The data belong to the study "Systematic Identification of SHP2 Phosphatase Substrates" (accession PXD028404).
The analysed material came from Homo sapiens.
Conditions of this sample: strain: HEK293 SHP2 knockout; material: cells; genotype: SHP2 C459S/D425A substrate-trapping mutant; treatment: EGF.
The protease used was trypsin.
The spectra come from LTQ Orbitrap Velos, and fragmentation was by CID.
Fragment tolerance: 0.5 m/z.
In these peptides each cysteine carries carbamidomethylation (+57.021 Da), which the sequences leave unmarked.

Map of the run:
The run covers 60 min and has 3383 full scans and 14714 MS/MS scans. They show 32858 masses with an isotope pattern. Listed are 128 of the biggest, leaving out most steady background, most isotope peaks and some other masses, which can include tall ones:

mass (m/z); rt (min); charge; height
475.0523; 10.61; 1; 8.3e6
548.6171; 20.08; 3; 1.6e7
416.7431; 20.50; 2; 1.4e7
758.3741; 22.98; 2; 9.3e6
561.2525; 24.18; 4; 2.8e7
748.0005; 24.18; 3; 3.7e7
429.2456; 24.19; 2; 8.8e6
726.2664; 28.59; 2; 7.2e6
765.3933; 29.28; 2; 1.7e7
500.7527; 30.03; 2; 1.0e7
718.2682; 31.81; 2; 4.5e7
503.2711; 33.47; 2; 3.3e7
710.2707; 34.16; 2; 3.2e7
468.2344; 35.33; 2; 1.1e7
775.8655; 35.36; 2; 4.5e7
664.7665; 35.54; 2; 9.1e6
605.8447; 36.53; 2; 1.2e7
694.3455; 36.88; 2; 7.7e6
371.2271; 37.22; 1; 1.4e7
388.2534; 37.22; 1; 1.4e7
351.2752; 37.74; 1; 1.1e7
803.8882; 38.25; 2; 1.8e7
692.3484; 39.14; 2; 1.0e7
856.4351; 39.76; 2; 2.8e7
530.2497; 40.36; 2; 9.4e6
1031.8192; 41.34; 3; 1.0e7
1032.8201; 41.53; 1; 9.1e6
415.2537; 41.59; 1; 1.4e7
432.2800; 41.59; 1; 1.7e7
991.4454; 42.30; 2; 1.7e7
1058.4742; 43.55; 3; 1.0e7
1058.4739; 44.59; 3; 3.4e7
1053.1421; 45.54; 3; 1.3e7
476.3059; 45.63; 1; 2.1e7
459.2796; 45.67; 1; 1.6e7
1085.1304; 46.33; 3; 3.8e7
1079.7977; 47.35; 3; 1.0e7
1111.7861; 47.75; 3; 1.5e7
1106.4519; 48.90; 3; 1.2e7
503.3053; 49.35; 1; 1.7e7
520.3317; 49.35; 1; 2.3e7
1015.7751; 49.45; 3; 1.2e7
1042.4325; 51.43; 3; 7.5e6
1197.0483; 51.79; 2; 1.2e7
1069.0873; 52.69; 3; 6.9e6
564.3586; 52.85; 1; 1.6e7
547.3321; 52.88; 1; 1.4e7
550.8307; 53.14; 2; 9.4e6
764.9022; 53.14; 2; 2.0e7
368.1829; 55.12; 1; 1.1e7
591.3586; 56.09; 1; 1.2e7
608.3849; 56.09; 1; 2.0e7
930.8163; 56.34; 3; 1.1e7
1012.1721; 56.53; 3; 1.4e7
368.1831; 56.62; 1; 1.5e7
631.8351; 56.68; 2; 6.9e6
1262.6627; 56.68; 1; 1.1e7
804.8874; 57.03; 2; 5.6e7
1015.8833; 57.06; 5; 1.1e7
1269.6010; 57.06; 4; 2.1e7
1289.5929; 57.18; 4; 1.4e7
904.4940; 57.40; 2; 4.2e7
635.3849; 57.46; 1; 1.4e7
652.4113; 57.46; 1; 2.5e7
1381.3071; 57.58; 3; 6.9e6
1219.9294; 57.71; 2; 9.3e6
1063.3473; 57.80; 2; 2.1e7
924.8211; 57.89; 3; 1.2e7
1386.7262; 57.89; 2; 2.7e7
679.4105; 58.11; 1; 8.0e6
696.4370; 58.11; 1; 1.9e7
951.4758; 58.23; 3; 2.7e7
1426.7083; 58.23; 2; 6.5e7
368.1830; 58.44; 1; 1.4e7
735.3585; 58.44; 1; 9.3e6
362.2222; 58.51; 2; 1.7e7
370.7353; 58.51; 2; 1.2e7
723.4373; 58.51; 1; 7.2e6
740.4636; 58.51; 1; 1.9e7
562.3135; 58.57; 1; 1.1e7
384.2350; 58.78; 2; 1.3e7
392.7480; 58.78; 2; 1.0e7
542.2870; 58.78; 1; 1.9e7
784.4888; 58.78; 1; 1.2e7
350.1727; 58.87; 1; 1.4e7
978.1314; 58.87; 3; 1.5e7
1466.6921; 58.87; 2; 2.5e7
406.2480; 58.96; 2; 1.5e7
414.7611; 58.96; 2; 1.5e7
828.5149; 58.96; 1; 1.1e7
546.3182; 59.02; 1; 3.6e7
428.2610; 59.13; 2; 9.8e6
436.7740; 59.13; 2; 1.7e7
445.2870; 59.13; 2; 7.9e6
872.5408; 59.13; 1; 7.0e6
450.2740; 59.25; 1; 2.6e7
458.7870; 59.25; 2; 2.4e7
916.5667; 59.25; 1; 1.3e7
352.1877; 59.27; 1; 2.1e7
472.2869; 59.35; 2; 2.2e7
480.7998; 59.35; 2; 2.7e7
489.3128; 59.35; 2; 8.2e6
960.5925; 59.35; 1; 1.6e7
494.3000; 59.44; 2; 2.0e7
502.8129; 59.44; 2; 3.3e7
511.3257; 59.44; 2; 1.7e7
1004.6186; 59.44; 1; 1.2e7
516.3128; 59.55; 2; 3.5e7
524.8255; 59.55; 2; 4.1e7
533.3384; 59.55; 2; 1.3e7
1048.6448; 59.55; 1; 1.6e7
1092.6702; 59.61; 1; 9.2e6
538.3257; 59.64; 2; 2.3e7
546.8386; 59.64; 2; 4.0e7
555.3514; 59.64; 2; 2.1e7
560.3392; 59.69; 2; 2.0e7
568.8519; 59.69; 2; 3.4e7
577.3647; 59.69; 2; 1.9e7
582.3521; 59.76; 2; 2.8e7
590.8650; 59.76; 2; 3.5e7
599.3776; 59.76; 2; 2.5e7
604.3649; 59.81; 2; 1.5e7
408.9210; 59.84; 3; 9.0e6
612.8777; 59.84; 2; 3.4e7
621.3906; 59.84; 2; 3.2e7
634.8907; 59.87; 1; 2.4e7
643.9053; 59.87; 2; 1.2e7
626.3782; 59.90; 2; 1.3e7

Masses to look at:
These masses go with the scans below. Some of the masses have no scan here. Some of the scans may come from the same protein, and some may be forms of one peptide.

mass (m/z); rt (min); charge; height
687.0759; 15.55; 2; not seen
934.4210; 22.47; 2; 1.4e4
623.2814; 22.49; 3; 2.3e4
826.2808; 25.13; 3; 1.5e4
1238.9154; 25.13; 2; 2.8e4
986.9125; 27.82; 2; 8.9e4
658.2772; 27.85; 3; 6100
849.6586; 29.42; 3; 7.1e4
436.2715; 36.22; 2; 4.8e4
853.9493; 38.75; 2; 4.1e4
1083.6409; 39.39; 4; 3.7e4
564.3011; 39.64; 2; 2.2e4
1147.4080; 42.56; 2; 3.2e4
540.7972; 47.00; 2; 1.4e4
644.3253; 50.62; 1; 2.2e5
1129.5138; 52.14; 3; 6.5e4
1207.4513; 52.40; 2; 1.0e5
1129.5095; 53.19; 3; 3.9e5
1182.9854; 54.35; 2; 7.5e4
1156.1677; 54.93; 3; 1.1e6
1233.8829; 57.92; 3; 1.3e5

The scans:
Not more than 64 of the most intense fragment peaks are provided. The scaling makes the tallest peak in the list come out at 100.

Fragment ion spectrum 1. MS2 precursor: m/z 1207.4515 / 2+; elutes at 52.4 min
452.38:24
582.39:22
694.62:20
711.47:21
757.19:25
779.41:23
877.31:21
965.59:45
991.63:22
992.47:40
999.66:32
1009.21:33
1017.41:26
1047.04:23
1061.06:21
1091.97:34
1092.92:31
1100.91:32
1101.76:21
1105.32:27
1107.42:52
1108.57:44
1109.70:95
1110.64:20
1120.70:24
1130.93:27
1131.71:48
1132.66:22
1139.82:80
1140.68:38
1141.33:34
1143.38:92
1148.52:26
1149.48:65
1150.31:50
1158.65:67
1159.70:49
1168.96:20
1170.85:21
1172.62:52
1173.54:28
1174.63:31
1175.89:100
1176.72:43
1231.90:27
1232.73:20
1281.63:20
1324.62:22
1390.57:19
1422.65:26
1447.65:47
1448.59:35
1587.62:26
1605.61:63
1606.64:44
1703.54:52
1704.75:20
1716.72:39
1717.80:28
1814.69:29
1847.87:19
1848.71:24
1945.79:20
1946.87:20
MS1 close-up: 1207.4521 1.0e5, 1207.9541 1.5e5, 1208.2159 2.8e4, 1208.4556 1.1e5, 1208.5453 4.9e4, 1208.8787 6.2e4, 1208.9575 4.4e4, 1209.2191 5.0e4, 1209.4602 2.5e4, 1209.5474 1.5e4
Top candidate: NGILAIEGTGS(ph)DVDDDM(ox)S(ph)GDEK
Assignment confidence: 80%
Next best: NGILAIEGT(ph)GSDVDDDM(ox)S(ph)GDEK (confidence 20%)
Too few site-determining ions to place the modification firmly.
Source protein: Ubiquitin carboxyl-terminal hydrolase 9X (USP9X, Q93008)
Marked peaks under the best match: 1158.65 -> prec-H3PO4++; 1605.61 -> y15-H3PO4; 1703.54 -> y15; 1107.42 -> y9; 1447.65 -> y13-H3PO4; 1108.57 -> y9 isotope; 1606.64 -> y15-H3PO4 isotope; 992.47 -> y8; 1448.59 -> y13-H3PO4 isotope; 1009.21 -> y18++; 1814.69 -> y16-H2O; 1422.65 -> b14; 452.38 -> b5-NH3; 1848.71 -> y17-H3PO4 isotope; 779.41 -> y7-H3PO4; 1324.62 -> b14-H3PO4; 582.39 -> b6; 877.31 -> y7; 711.47 -> b7; 694.62 -> b7-NH3; 1946.87 -> y17 isotope; 1945.79 -> y17; 1390.57 -> y12-H3PO4; 1847.87 -> y17-H3PO4

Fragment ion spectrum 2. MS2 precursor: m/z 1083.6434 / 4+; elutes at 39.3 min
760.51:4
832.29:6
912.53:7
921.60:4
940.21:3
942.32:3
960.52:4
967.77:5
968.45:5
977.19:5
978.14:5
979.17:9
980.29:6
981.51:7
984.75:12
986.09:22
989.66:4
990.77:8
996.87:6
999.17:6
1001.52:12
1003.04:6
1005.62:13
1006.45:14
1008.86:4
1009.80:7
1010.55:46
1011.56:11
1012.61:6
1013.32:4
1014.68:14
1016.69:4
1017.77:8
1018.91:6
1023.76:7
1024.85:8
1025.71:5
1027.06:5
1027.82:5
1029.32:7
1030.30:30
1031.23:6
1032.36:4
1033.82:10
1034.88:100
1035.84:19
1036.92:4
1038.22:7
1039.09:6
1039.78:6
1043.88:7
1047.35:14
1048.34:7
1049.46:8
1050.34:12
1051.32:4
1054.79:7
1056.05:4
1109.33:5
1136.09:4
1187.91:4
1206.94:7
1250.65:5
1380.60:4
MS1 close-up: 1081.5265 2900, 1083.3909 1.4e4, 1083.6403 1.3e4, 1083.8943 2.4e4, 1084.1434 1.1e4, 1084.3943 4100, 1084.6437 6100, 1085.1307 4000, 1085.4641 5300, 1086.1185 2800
Top candidate: unidentified

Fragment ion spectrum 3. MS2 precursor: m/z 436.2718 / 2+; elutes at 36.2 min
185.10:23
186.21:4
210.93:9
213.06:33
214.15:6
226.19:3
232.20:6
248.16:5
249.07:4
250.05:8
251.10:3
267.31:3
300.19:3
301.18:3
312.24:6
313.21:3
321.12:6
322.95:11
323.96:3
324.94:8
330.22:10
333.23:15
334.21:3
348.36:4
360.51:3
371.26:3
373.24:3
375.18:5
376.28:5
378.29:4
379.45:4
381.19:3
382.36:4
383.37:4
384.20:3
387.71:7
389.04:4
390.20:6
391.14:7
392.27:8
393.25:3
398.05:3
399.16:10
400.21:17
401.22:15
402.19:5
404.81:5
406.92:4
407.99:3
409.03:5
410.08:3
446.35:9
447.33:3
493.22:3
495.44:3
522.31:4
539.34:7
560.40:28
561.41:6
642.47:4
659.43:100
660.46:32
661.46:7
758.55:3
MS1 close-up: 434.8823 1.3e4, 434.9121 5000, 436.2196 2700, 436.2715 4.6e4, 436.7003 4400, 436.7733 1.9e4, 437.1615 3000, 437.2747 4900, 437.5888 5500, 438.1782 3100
Top candidate: IVVNLTGR
Assignment confidence: 99%
Next best: nothing close
Source protein: Small ribosomal subunit protein uS8 (RPS15A, P62244)
Marked peaks: 659.43 -> y6; 213.06 -> b2; 660.46 -> y6 isotope; 560.40 -> y5; 185.10 -> a2; 333.23 -> y3; 330.22 -> y6++; 446.35 -> y4; 539.34 -> b5; 312.24 -> b3; 561.41 -> y5 isotope; 232.20 -> y2; 758.55 -> y7; 447.33 -> y4 isotope

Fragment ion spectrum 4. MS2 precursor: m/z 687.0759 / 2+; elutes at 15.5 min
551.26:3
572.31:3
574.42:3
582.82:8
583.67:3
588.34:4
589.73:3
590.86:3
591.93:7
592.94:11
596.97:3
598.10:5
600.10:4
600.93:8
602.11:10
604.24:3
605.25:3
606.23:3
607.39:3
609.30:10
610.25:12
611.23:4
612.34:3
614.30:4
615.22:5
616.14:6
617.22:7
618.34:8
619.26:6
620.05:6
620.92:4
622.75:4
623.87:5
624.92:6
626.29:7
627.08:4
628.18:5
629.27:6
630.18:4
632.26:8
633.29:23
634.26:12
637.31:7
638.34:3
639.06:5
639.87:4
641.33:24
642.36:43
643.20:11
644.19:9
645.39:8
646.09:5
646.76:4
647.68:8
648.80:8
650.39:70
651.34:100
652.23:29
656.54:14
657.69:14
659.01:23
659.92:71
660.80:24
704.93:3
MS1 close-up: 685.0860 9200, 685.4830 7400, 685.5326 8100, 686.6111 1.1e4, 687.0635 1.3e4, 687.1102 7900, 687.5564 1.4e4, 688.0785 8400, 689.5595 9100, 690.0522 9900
Top candidate: not identified

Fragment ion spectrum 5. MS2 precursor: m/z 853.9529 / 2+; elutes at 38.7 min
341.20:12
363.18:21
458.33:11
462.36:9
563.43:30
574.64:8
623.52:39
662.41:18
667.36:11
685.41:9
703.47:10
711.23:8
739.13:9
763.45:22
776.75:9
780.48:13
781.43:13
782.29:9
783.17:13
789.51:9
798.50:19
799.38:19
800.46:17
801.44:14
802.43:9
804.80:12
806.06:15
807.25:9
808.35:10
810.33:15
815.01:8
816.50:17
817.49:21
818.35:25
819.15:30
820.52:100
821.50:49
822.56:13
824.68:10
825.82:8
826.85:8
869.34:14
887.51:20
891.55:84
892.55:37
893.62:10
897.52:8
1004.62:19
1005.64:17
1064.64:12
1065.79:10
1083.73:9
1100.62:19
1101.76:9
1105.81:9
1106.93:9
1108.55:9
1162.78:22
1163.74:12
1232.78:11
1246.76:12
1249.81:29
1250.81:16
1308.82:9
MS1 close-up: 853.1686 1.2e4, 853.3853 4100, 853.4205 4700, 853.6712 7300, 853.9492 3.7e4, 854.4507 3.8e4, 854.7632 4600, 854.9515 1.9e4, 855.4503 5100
Top candidate: ETQVSGTLAGTVTVTSR
Assignment confidence: 99%
Next best: nothing close
Source protein: Nectin-2 (NECTIN2, Q92692)
Marked peaks: 820.52 -> y8; 891.55 -> y9; 821.50 -> y8 isotope; 892.55 -> y9 isotope; 563.43 -> y5; 1249.81 -> y13; 1162.78 -> y12; 763.45 -> y7; 363.18 -> y3; 887.51 -> b9; 798.50 -> b8-H2O; 1004.62 -> y10; 662.41 -> y6; 816.50 -> b8; 1250.81 -> y13 isotope; 1163.74 -> y12 isotope; 341.20 -> b3-H2O; 458.33 -> b4; 703.47 -> b7; 789.51 -> y16++; 739.13 -> y15++; 1105.81 -> y11; 462.36 -> y4; 685.41 -> b7-H2O

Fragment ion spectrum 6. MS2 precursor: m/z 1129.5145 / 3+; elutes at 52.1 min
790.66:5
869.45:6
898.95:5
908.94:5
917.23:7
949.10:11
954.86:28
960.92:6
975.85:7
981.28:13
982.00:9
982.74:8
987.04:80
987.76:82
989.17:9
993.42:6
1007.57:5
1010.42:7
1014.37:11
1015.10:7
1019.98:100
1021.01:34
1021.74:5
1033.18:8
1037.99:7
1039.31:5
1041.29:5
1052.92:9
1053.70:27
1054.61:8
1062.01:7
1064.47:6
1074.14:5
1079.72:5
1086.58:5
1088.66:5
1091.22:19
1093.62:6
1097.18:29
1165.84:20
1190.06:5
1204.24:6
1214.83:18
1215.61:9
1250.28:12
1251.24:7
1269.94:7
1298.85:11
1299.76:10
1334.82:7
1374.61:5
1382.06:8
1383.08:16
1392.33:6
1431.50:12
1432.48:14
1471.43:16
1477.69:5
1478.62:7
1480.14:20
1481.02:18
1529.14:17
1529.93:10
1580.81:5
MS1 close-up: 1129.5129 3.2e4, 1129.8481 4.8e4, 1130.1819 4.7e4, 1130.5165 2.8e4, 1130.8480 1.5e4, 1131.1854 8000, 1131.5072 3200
Top candidate: TQTPPVS(ph)PAPQPTEERLPSSPVYEDAAS(ph)FK
Assignment confidence: 45%
Next best: TQTPPVS(ph)PAPQPTEERLPSSPVY(ph)EDAASFK (confidence 35%); TQTPPVS(ph)PAPQPTEERLPSS(ph)PVYEDAASFK (confidence 15%)
Too few site-determining ions to place the modification firmly.
Source protein: Src substrate cortactin (CTTN, Q14247)
Marked peaks under the best match: 987.04 -> y27-H3PO4+++ or y26+++; 1097.18 -> prec-H3PO4+++; 1053.70 -> y18++; 1480.14 -> y26++; 1165.84 -> y21-H3PO4++ or y20++; 1091.22 -> b20++; 1214.83 -> y21++; 1529.14 -> y27++; 1431.50 -> y25++ or y26-H3PO4++; 1250.28 -> y22++; 1298.85 -> y23++; 1382.06 -> y24++; 1010.42 -> y8; 1477.69 -> y13; 1086.58 -> b11-H3PO4; 898.95 -> b16++

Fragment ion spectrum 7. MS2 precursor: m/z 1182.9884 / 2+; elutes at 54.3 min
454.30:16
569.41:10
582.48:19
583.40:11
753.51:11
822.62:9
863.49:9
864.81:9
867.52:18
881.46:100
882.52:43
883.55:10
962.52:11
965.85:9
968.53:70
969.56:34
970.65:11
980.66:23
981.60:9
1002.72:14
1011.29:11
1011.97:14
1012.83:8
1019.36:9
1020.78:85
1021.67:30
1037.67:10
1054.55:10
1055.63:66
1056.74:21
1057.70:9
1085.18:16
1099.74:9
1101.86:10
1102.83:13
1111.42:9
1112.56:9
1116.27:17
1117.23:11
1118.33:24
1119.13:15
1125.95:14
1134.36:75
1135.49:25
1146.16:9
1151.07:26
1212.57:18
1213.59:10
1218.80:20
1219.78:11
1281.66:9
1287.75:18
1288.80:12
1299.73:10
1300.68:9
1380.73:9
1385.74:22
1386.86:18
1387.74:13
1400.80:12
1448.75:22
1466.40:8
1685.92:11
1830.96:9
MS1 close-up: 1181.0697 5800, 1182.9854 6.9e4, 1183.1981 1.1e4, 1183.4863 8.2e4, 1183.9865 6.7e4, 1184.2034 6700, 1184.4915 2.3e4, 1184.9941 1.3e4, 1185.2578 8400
Top candidate: INPIY(ph)DALSYS(ph)SPSDSYQGK
Assignment confidence: 35%
Next best: INPIY(ph)DALS(ph)YSSPSDSYQGK (confidence 30%); INPIY(ph)DALSYSS(ph)PSDSYQGK (confidence 20%)
Too few site-determining ions to place the modification firmly.
Source protein: Nectin-2 (NECTIN2, Q92692)
Marked peaks under the best match: 881.46 -> y8; 1020.78 -> y18-H3PO4++; 1134.36 -> prec-H3PO4++; 968.53 -> y9; 882.52 -> y8 isotope; 969.56 -> y9 isotope; 980.66 -> b8; 1385.74 -> y12; 582.48 -> y5; 1212.57 -> b10-H2O; 1287.75 -> y12-H3PO4; 867.52 -> b7; 1288.80 -> y12-H3PO4 isotope; 1400.80 -> y13-H3PO4; 962.52 -> b8-H2O; 1685.92 -> b15-H3PO4; 1213.59 -> b10-H2O isotope; 1037.67 -> y10-H3PO4; 1299.73 -> b11-H3PO4; 863.49 -> y8-H2O; 1300.68 -> b11-H3PO4 isotope; 1380.73 -> b11-NH3; 981.60 -> b8 isotope; 1281.66 -> y11-NH3

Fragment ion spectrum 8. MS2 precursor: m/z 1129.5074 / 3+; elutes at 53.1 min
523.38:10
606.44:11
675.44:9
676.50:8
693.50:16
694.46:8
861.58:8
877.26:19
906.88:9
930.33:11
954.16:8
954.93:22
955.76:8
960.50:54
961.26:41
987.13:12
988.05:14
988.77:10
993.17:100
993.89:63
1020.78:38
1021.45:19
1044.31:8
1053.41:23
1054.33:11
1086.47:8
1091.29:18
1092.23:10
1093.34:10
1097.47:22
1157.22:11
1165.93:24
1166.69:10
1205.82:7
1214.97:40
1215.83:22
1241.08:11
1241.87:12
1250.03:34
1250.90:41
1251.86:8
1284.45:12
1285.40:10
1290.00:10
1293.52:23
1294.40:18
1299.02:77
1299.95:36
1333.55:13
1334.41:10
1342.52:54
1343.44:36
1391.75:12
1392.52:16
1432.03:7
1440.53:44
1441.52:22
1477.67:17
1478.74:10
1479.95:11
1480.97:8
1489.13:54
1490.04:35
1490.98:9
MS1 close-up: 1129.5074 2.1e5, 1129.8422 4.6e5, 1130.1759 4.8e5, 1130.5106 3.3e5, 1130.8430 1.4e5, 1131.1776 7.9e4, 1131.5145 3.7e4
Top candidate: TQT(ph)PPVSPAPQPTEERLPSSPVY(ph)EDAASFK
Assignment confidence: 35%
Next best: TQT(ph)PPVSPAPQPTEERLPSS(ph)PVYEDAASFK (confidence 10%); TQT(ph)PPVSPAPQPTEERLPSSPVYEDAAS(ph)FK (confidence 10%); T(ph)QTPPVSPAPQPTEERLPSSPVY(ph)EDAASFK (confidence 5%)
Too few site-determining ions to place the modification firmly.
Source protein: Src substrate cortactin (CTTN, Q14247), if the peptide is right
Marked peaks under the best match: 993.17 -> y27+++; 1299.02 -> y23++; 1489.13 -> y27++; 1342.52 -> y24++; 960.50 -> y26+++; 1440.53 -> y26++; 1214.97 -> y21++; 1250.03 -> y22++; 1165.93 -> y20++; 1293.52 -> y11; 1053.41 -> y18++ or y28+++; 1294.40 -> y11 isotope; 1477.67 -> y13; 693.50 -> b7-H3PO4; 1391.75 -> y25++; 606.44 -> b6-H3PO4; 523.38 -> y5; 1478.74 -> y13 isotope; 861.58 -> b9-H3PO4; 694.46 -> b7-H3PO4 isotope; 1086.47 -> b11-H3PO4; 1205.82 -> y21-H2O++

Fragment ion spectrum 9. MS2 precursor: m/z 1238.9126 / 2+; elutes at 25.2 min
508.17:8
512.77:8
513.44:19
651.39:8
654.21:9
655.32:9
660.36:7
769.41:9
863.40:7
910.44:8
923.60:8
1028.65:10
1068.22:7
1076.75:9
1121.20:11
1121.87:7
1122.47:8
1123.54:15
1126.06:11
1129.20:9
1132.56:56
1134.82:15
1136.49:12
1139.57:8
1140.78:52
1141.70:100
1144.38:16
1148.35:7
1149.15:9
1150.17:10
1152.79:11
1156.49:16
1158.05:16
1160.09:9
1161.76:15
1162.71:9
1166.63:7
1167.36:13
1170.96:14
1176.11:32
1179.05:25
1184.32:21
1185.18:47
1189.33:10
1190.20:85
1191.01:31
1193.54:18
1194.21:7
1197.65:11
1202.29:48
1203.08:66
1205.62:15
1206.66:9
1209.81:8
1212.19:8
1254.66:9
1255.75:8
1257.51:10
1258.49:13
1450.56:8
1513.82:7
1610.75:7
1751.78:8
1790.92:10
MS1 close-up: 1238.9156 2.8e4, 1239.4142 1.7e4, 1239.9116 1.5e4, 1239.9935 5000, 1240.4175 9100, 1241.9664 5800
Top candidate: RQIDS(ph)S(ph)EEDDDEEDYDNDK
Assignment confidence: 90%
Next best: nothing close
Source protein: Chromodomain-helicase-DNA-binding protein 1 (CHD1, O14646)
Marked peaks: 1190.20 -> prec-H3PO4++; 1202.29 -> b9-H2O; 513.44 -> b4; 1257.51 -> y10; 769.41 -> y6; 654.21 -> y5; 1122.47 -> b9-H3PO4; 1450.56 -> b11; 863.40 -> b14-H3PO4++; 1610.75 -> b13-H3PO4

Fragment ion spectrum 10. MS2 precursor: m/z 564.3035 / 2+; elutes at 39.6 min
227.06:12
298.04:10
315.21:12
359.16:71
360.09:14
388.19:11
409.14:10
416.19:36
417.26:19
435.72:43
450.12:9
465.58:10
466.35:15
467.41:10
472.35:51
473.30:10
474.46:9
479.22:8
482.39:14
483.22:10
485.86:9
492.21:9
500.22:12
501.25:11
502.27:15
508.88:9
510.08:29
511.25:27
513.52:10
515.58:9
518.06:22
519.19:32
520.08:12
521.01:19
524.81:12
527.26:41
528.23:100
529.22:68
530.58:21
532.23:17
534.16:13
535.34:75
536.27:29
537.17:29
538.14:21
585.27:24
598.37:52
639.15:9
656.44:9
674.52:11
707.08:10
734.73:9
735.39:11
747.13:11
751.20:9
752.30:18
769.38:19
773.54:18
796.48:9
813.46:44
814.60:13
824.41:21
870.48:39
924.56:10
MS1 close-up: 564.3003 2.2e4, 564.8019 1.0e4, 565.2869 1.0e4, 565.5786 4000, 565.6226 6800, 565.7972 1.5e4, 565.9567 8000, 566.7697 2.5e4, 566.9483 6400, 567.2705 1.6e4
Top candidate: WQNNLLPSR
Assignment confidence: 75%
Next best: nothing close
Source protein: Small ribosomal subunit protein uS8 (RPS15A, P62244), if the peptide is right
Marked peaks: 359.16 -> y3; 472.35 -> y4; 813.46 -> y7; 585.27 -> y5; 769.38 -> b6; 360.09 -> y3 isotope; 814.60 -> y7 isotope; 315.21 -> b2; 298.04 -> b2-NH3; 473.30 -> y4 isotope

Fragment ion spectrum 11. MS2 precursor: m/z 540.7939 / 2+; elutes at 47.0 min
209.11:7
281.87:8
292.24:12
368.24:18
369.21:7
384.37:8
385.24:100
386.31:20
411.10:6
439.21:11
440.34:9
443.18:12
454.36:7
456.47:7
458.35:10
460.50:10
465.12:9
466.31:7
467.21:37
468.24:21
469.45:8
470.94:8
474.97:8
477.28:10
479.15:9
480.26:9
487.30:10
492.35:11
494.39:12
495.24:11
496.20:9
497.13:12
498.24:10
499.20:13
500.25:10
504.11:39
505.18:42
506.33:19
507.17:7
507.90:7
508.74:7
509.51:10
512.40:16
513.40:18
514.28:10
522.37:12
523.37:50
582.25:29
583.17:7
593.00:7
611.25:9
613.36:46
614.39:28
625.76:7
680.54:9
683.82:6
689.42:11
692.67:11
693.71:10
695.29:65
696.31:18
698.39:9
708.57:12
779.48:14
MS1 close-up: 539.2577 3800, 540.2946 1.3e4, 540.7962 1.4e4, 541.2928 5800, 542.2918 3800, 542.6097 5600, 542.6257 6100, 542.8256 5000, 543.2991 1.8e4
Top candidate: none found

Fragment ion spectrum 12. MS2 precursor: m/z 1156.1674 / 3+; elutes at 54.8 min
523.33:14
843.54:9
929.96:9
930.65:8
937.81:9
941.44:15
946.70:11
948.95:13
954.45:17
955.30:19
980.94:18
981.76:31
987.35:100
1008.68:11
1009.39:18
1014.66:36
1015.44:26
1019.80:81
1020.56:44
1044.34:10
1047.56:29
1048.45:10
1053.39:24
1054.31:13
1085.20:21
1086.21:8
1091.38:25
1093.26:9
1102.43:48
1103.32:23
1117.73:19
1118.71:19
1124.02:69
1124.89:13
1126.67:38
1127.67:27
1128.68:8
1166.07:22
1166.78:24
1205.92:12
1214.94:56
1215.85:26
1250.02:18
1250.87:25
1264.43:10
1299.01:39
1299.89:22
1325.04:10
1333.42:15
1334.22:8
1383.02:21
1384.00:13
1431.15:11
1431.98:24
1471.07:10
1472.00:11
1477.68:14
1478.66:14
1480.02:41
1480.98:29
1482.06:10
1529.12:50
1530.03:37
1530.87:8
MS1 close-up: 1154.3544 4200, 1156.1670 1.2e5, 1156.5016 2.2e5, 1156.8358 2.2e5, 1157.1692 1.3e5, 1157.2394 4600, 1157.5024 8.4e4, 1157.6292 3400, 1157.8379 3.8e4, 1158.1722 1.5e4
Top candidate: TQT(ph)PPVS(ph)PAPQPTEERLPSS(ph)PVYEDAASFK
Assignment confidence: 40%
Next best: T(ph)QTPPVS(ph)PAPQPTEERLPSS(ph)PVYEDAASFK (confidence 20%); TQT(ph)PPVS(ph)PAPQPTEERLPS(ph)SPVYEDAASFK (confidence 15%); T(ph)QTPPVS(ph)PAPQPTEERLPS(ph)SPVYEDAASFK (confidence 5%)
Too few site-determining ions to place the modification firmly.
Source protein: Src substrate cortactin (CTTN, Q14247)
Marked peaks under the best match: 987.35 -> y26+++; 1019.80 -> y27+++; 1214.94 -> y21++; 1529.12 -> y27++; 1102.43 -> y19++; 1480.02 -> y26++ or y27-H3PO4++; 1299.01 -> y23++; 1126.67 -> y10; 1127.67 -> y10 isotope; 1431.98 -> y25++; 1053.39 -> y18++ or y19-H3PO4++; 1166.07 -> y20++; 1250.02 -> y22++ or y23-H3PO4++; 941.44 -> b9-H3PO4; 523.33 -> y5; 1478.66 -> y13 isotope; 1477.68 -> y13; 946.70 -> b17-H3PO4++; 1264.43 -> b11; 1044.34 -> b18++ or y18-H2O++

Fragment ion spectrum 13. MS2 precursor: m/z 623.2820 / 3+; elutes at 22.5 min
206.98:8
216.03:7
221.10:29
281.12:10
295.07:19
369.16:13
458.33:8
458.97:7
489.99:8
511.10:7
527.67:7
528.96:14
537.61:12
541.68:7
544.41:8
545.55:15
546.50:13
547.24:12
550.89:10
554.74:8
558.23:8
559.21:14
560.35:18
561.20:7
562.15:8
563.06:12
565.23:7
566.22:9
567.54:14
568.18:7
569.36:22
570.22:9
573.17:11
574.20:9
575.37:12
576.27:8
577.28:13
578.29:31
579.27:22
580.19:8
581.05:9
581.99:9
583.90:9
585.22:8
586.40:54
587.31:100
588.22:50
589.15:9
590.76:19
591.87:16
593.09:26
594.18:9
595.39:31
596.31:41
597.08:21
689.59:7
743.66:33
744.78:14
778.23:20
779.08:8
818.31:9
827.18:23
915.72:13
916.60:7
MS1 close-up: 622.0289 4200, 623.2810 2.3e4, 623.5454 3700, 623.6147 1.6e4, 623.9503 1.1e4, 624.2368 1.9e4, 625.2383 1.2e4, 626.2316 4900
Top candidate: SQS(ph)PLRGM(ox)PETTQPDK
Assignment confidence: 95%
Next best: nothing close
Source protein: BAG family molecular chaperone regulator 3 (BAG3, O95817)
Marked peaks: 743.66 -> y13++; 593.09 -> b5; 827.18 -> y14++; 560.35 -> y10++; 594.18 -> b5 isotope; 818.31 -> y7; 458.33 -> y8++; 565.23 -> a5; 541.68 -> b10-H3PO4++; 216.03 -> b2

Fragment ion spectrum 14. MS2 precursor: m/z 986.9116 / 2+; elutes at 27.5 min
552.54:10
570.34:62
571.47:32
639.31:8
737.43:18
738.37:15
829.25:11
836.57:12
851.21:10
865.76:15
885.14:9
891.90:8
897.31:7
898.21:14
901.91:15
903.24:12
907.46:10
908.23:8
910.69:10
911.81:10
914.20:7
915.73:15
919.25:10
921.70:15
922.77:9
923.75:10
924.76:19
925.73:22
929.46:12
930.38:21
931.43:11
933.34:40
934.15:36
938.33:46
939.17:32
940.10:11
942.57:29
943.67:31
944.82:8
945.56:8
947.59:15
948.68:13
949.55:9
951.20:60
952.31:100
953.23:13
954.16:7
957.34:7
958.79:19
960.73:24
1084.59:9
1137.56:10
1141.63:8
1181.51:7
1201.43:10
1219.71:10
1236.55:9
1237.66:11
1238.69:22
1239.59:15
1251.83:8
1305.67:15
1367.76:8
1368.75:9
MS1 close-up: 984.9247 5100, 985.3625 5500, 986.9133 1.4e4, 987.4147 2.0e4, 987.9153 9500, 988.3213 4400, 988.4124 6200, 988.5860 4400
Top candidate: AQENYEGSEEVS(ph)PPQTK
Assignment confidence: 90%
Next best: nothing close
Source protein: Ubiquitin carboxyl-terminal hydrolase 9X (USP9X, Q93008)
Marked peaks: 570.34 -> y5; 938.33 -> prec-H3PO4++; 1238.69 -> y11; 737.43 -> y6; 1305.67 -> b12-H3PO4; 1239.59 -> y11 isotope; 836.57 -> y7; 1137.56 -> b10; 1236.55 -> b11; 639.31 -> y6-H3PO4; 1367.76 -> y12; 1181.51 -> y10

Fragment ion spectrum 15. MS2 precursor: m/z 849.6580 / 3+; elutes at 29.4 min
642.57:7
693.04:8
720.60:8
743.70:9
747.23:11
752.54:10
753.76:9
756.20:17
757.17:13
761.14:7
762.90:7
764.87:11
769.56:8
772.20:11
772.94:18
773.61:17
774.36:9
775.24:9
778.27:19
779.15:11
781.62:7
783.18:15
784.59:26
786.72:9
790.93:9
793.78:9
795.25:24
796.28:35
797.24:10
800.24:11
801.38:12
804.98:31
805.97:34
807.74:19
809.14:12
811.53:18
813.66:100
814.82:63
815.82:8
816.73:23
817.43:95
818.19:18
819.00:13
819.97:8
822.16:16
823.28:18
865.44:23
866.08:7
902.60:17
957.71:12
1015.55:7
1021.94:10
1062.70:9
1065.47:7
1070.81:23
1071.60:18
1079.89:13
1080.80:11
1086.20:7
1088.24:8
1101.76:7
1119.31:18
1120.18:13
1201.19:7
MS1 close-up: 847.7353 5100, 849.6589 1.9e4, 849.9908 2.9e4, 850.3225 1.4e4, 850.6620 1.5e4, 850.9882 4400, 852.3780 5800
Top candidate: YQEDS(ph)DPERS(ph)DYEEQQLQK
Assignment confidence: 55%
Next best: Y(ph)QEDSDPERS(ph)DYEEQQLQK (confidence 15%); YQEDS(ph)DPERSDY(ph)EEQQLQK (confidence 15%); Y(ph)QEDSDPERSDY(ph)EEQQLQK (confidence 10%)
Too few site-determining ions to place the modification firmly.
Source protein: RNA demethylase ALKBH5 (ALKBH5, Q6P6C2)
Marked peaks under the best match: 817.43 -> prec-H3PO4+++; 865.44 -> y13++; 823.28 -> b12++; 773.61 -> y6; 902.60 -> y7; 800.24 -> b6-H2O; 752.54 -> y11++; 1088.24 -> b17-H3PO4++; 693.04 -> b11-H3PO4++; 1201.19 -> b18++; 1065.47 -> y8

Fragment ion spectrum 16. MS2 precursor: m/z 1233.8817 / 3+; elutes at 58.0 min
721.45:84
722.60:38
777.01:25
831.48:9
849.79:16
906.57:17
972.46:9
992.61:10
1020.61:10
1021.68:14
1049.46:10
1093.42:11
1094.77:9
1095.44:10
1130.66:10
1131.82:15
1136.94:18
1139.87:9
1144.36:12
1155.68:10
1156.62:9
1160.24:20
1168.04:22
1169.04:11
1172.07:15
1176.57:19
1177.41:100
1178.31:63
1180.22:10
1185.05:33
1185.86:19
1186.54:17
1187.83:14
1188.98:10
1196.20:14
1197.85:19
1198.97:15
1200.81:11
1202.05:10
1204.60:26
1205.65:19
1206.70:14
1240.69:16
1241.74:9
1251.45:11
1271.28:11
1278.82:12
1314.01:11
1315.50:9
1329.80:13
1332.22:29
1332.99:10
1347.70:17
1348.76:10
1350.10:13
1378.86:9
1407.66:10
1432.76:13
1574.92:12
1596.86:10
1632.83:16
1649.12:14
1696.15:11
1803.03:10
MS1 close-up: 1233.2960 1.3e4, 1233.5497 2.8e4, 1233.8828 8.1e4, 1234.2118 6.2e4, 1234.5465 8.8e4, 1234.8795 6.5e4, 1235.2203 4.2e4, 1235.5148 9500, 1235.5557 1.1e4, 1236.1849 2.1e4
Top candidate: VS(ph)LTCMITDFFPEDITVEWQWNGQPAENYK isolated at M+1
Assignment confidence: 30%
Next best: VSLTCMITDFFPEDIT(ph)VEWQWNGQPAENYK isolated at M+1 (confidence 15%); VSLT(ph)CMITDFFPEDITVEWQWNGQPAENYK isolated at M+1 (confidence 10%)
Too few site-determining ions to place the modification firmly.
Marked peaks under the best match: 721.45 -> y6; 722.60 -> y6 isotope; 906.57 -> y8; 1632.83 -> y13-NH3; 1407.66 -> y23++; 1020.61 -> y9; 831.48 -> y7-H2O

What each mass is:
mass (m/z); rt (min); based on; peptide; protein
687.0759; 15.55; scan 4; unlabelled; -
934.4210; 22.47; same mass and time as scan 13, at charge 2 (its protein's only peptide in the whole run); SQS(ph)PLRGM(ox)PETTQPDK; BAG3 (rests on one peptide)
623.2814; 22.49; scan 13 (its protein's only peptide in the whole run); SQS(ph)PLRGM(ox)PETTQPDK; BAG3 (rests on one peptide)
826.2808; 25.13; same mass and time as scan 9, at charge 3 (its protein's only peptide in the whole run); RQIDS(ph)S(ph)EEDDDEEDYDNDK; CHD1 (rests on one peptide)
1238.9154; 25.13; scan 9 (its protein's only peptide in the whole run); RQIDS(ph)S(ph)EEDDDEEDYDNDK; CHD1 (rests on one peptide)
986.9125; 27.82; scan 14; AQENYEGSEEVS(ph)PPQTK; USP9X
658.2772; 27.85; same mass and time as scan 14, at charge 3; AQENYEGSEEVS(ph)PPQTK; USP9X
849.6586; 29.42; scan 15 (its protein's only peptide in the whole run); YQEDS(ph)DPERS(ph)DYEEQQLQK (site uncertain); ALKBH5 (rests on one peptide)
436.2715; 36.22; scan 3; IVVNLTGR; RPS15A
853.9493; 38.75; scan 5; ETQVSGTLAGTVTVTSR; NECTIN2
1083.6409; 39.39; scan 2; unlabelled; -
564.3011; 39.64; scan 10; WQNNLLPSR (uncertain); RPS15A, if the peptide is right
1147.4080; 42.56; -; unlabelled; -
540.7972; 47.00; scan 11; unlabelled; -
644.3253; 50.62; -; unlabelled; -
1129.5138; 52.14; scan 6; TQTPPVS(ph)PAPQPTEERLPSSPVYEDAAS(ph)FK (site uncertain); CTTN
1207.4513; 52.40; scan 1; NGILAIEGTGS(ph)DVDDDM(ox)S(ph)GDEK (site uncertain); USP9X
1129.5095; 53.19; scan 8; TQT(ph)PPVSPAPQPTEERLPSSPVY(ph)EDAASFK (only a guess); CTTN, if the peptide is right
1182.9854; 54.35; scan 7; INPIY(ph)DALSYS(ph)SPSDSYQGK (site uncertain); NECTIN2
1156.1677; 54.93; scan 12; TQT(ph)PPVS(ph)PAPQPTEERLPSS(ph)PVYEDAASFK (site uncertain); CTTN
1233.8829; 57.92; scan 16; VS(ph)LTCMITDFFPEDITVEWQWNGQPAENYK isolated at M+1 (only a guess); -

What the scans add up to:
- Scans 1 and 14: 2 peptides of Ubiquitin carboxyl-terminal hydrolase 9X (USP9X, Q93008). These scans cover residues 1583-1604 and 2536-2552 of its 2554 residues.
- Scans 5 and 7: 2 peptides of Nectin-2 (NECTIN2, Q92692). These scans cover residues 206-222 and 509-528 of its 538 residues.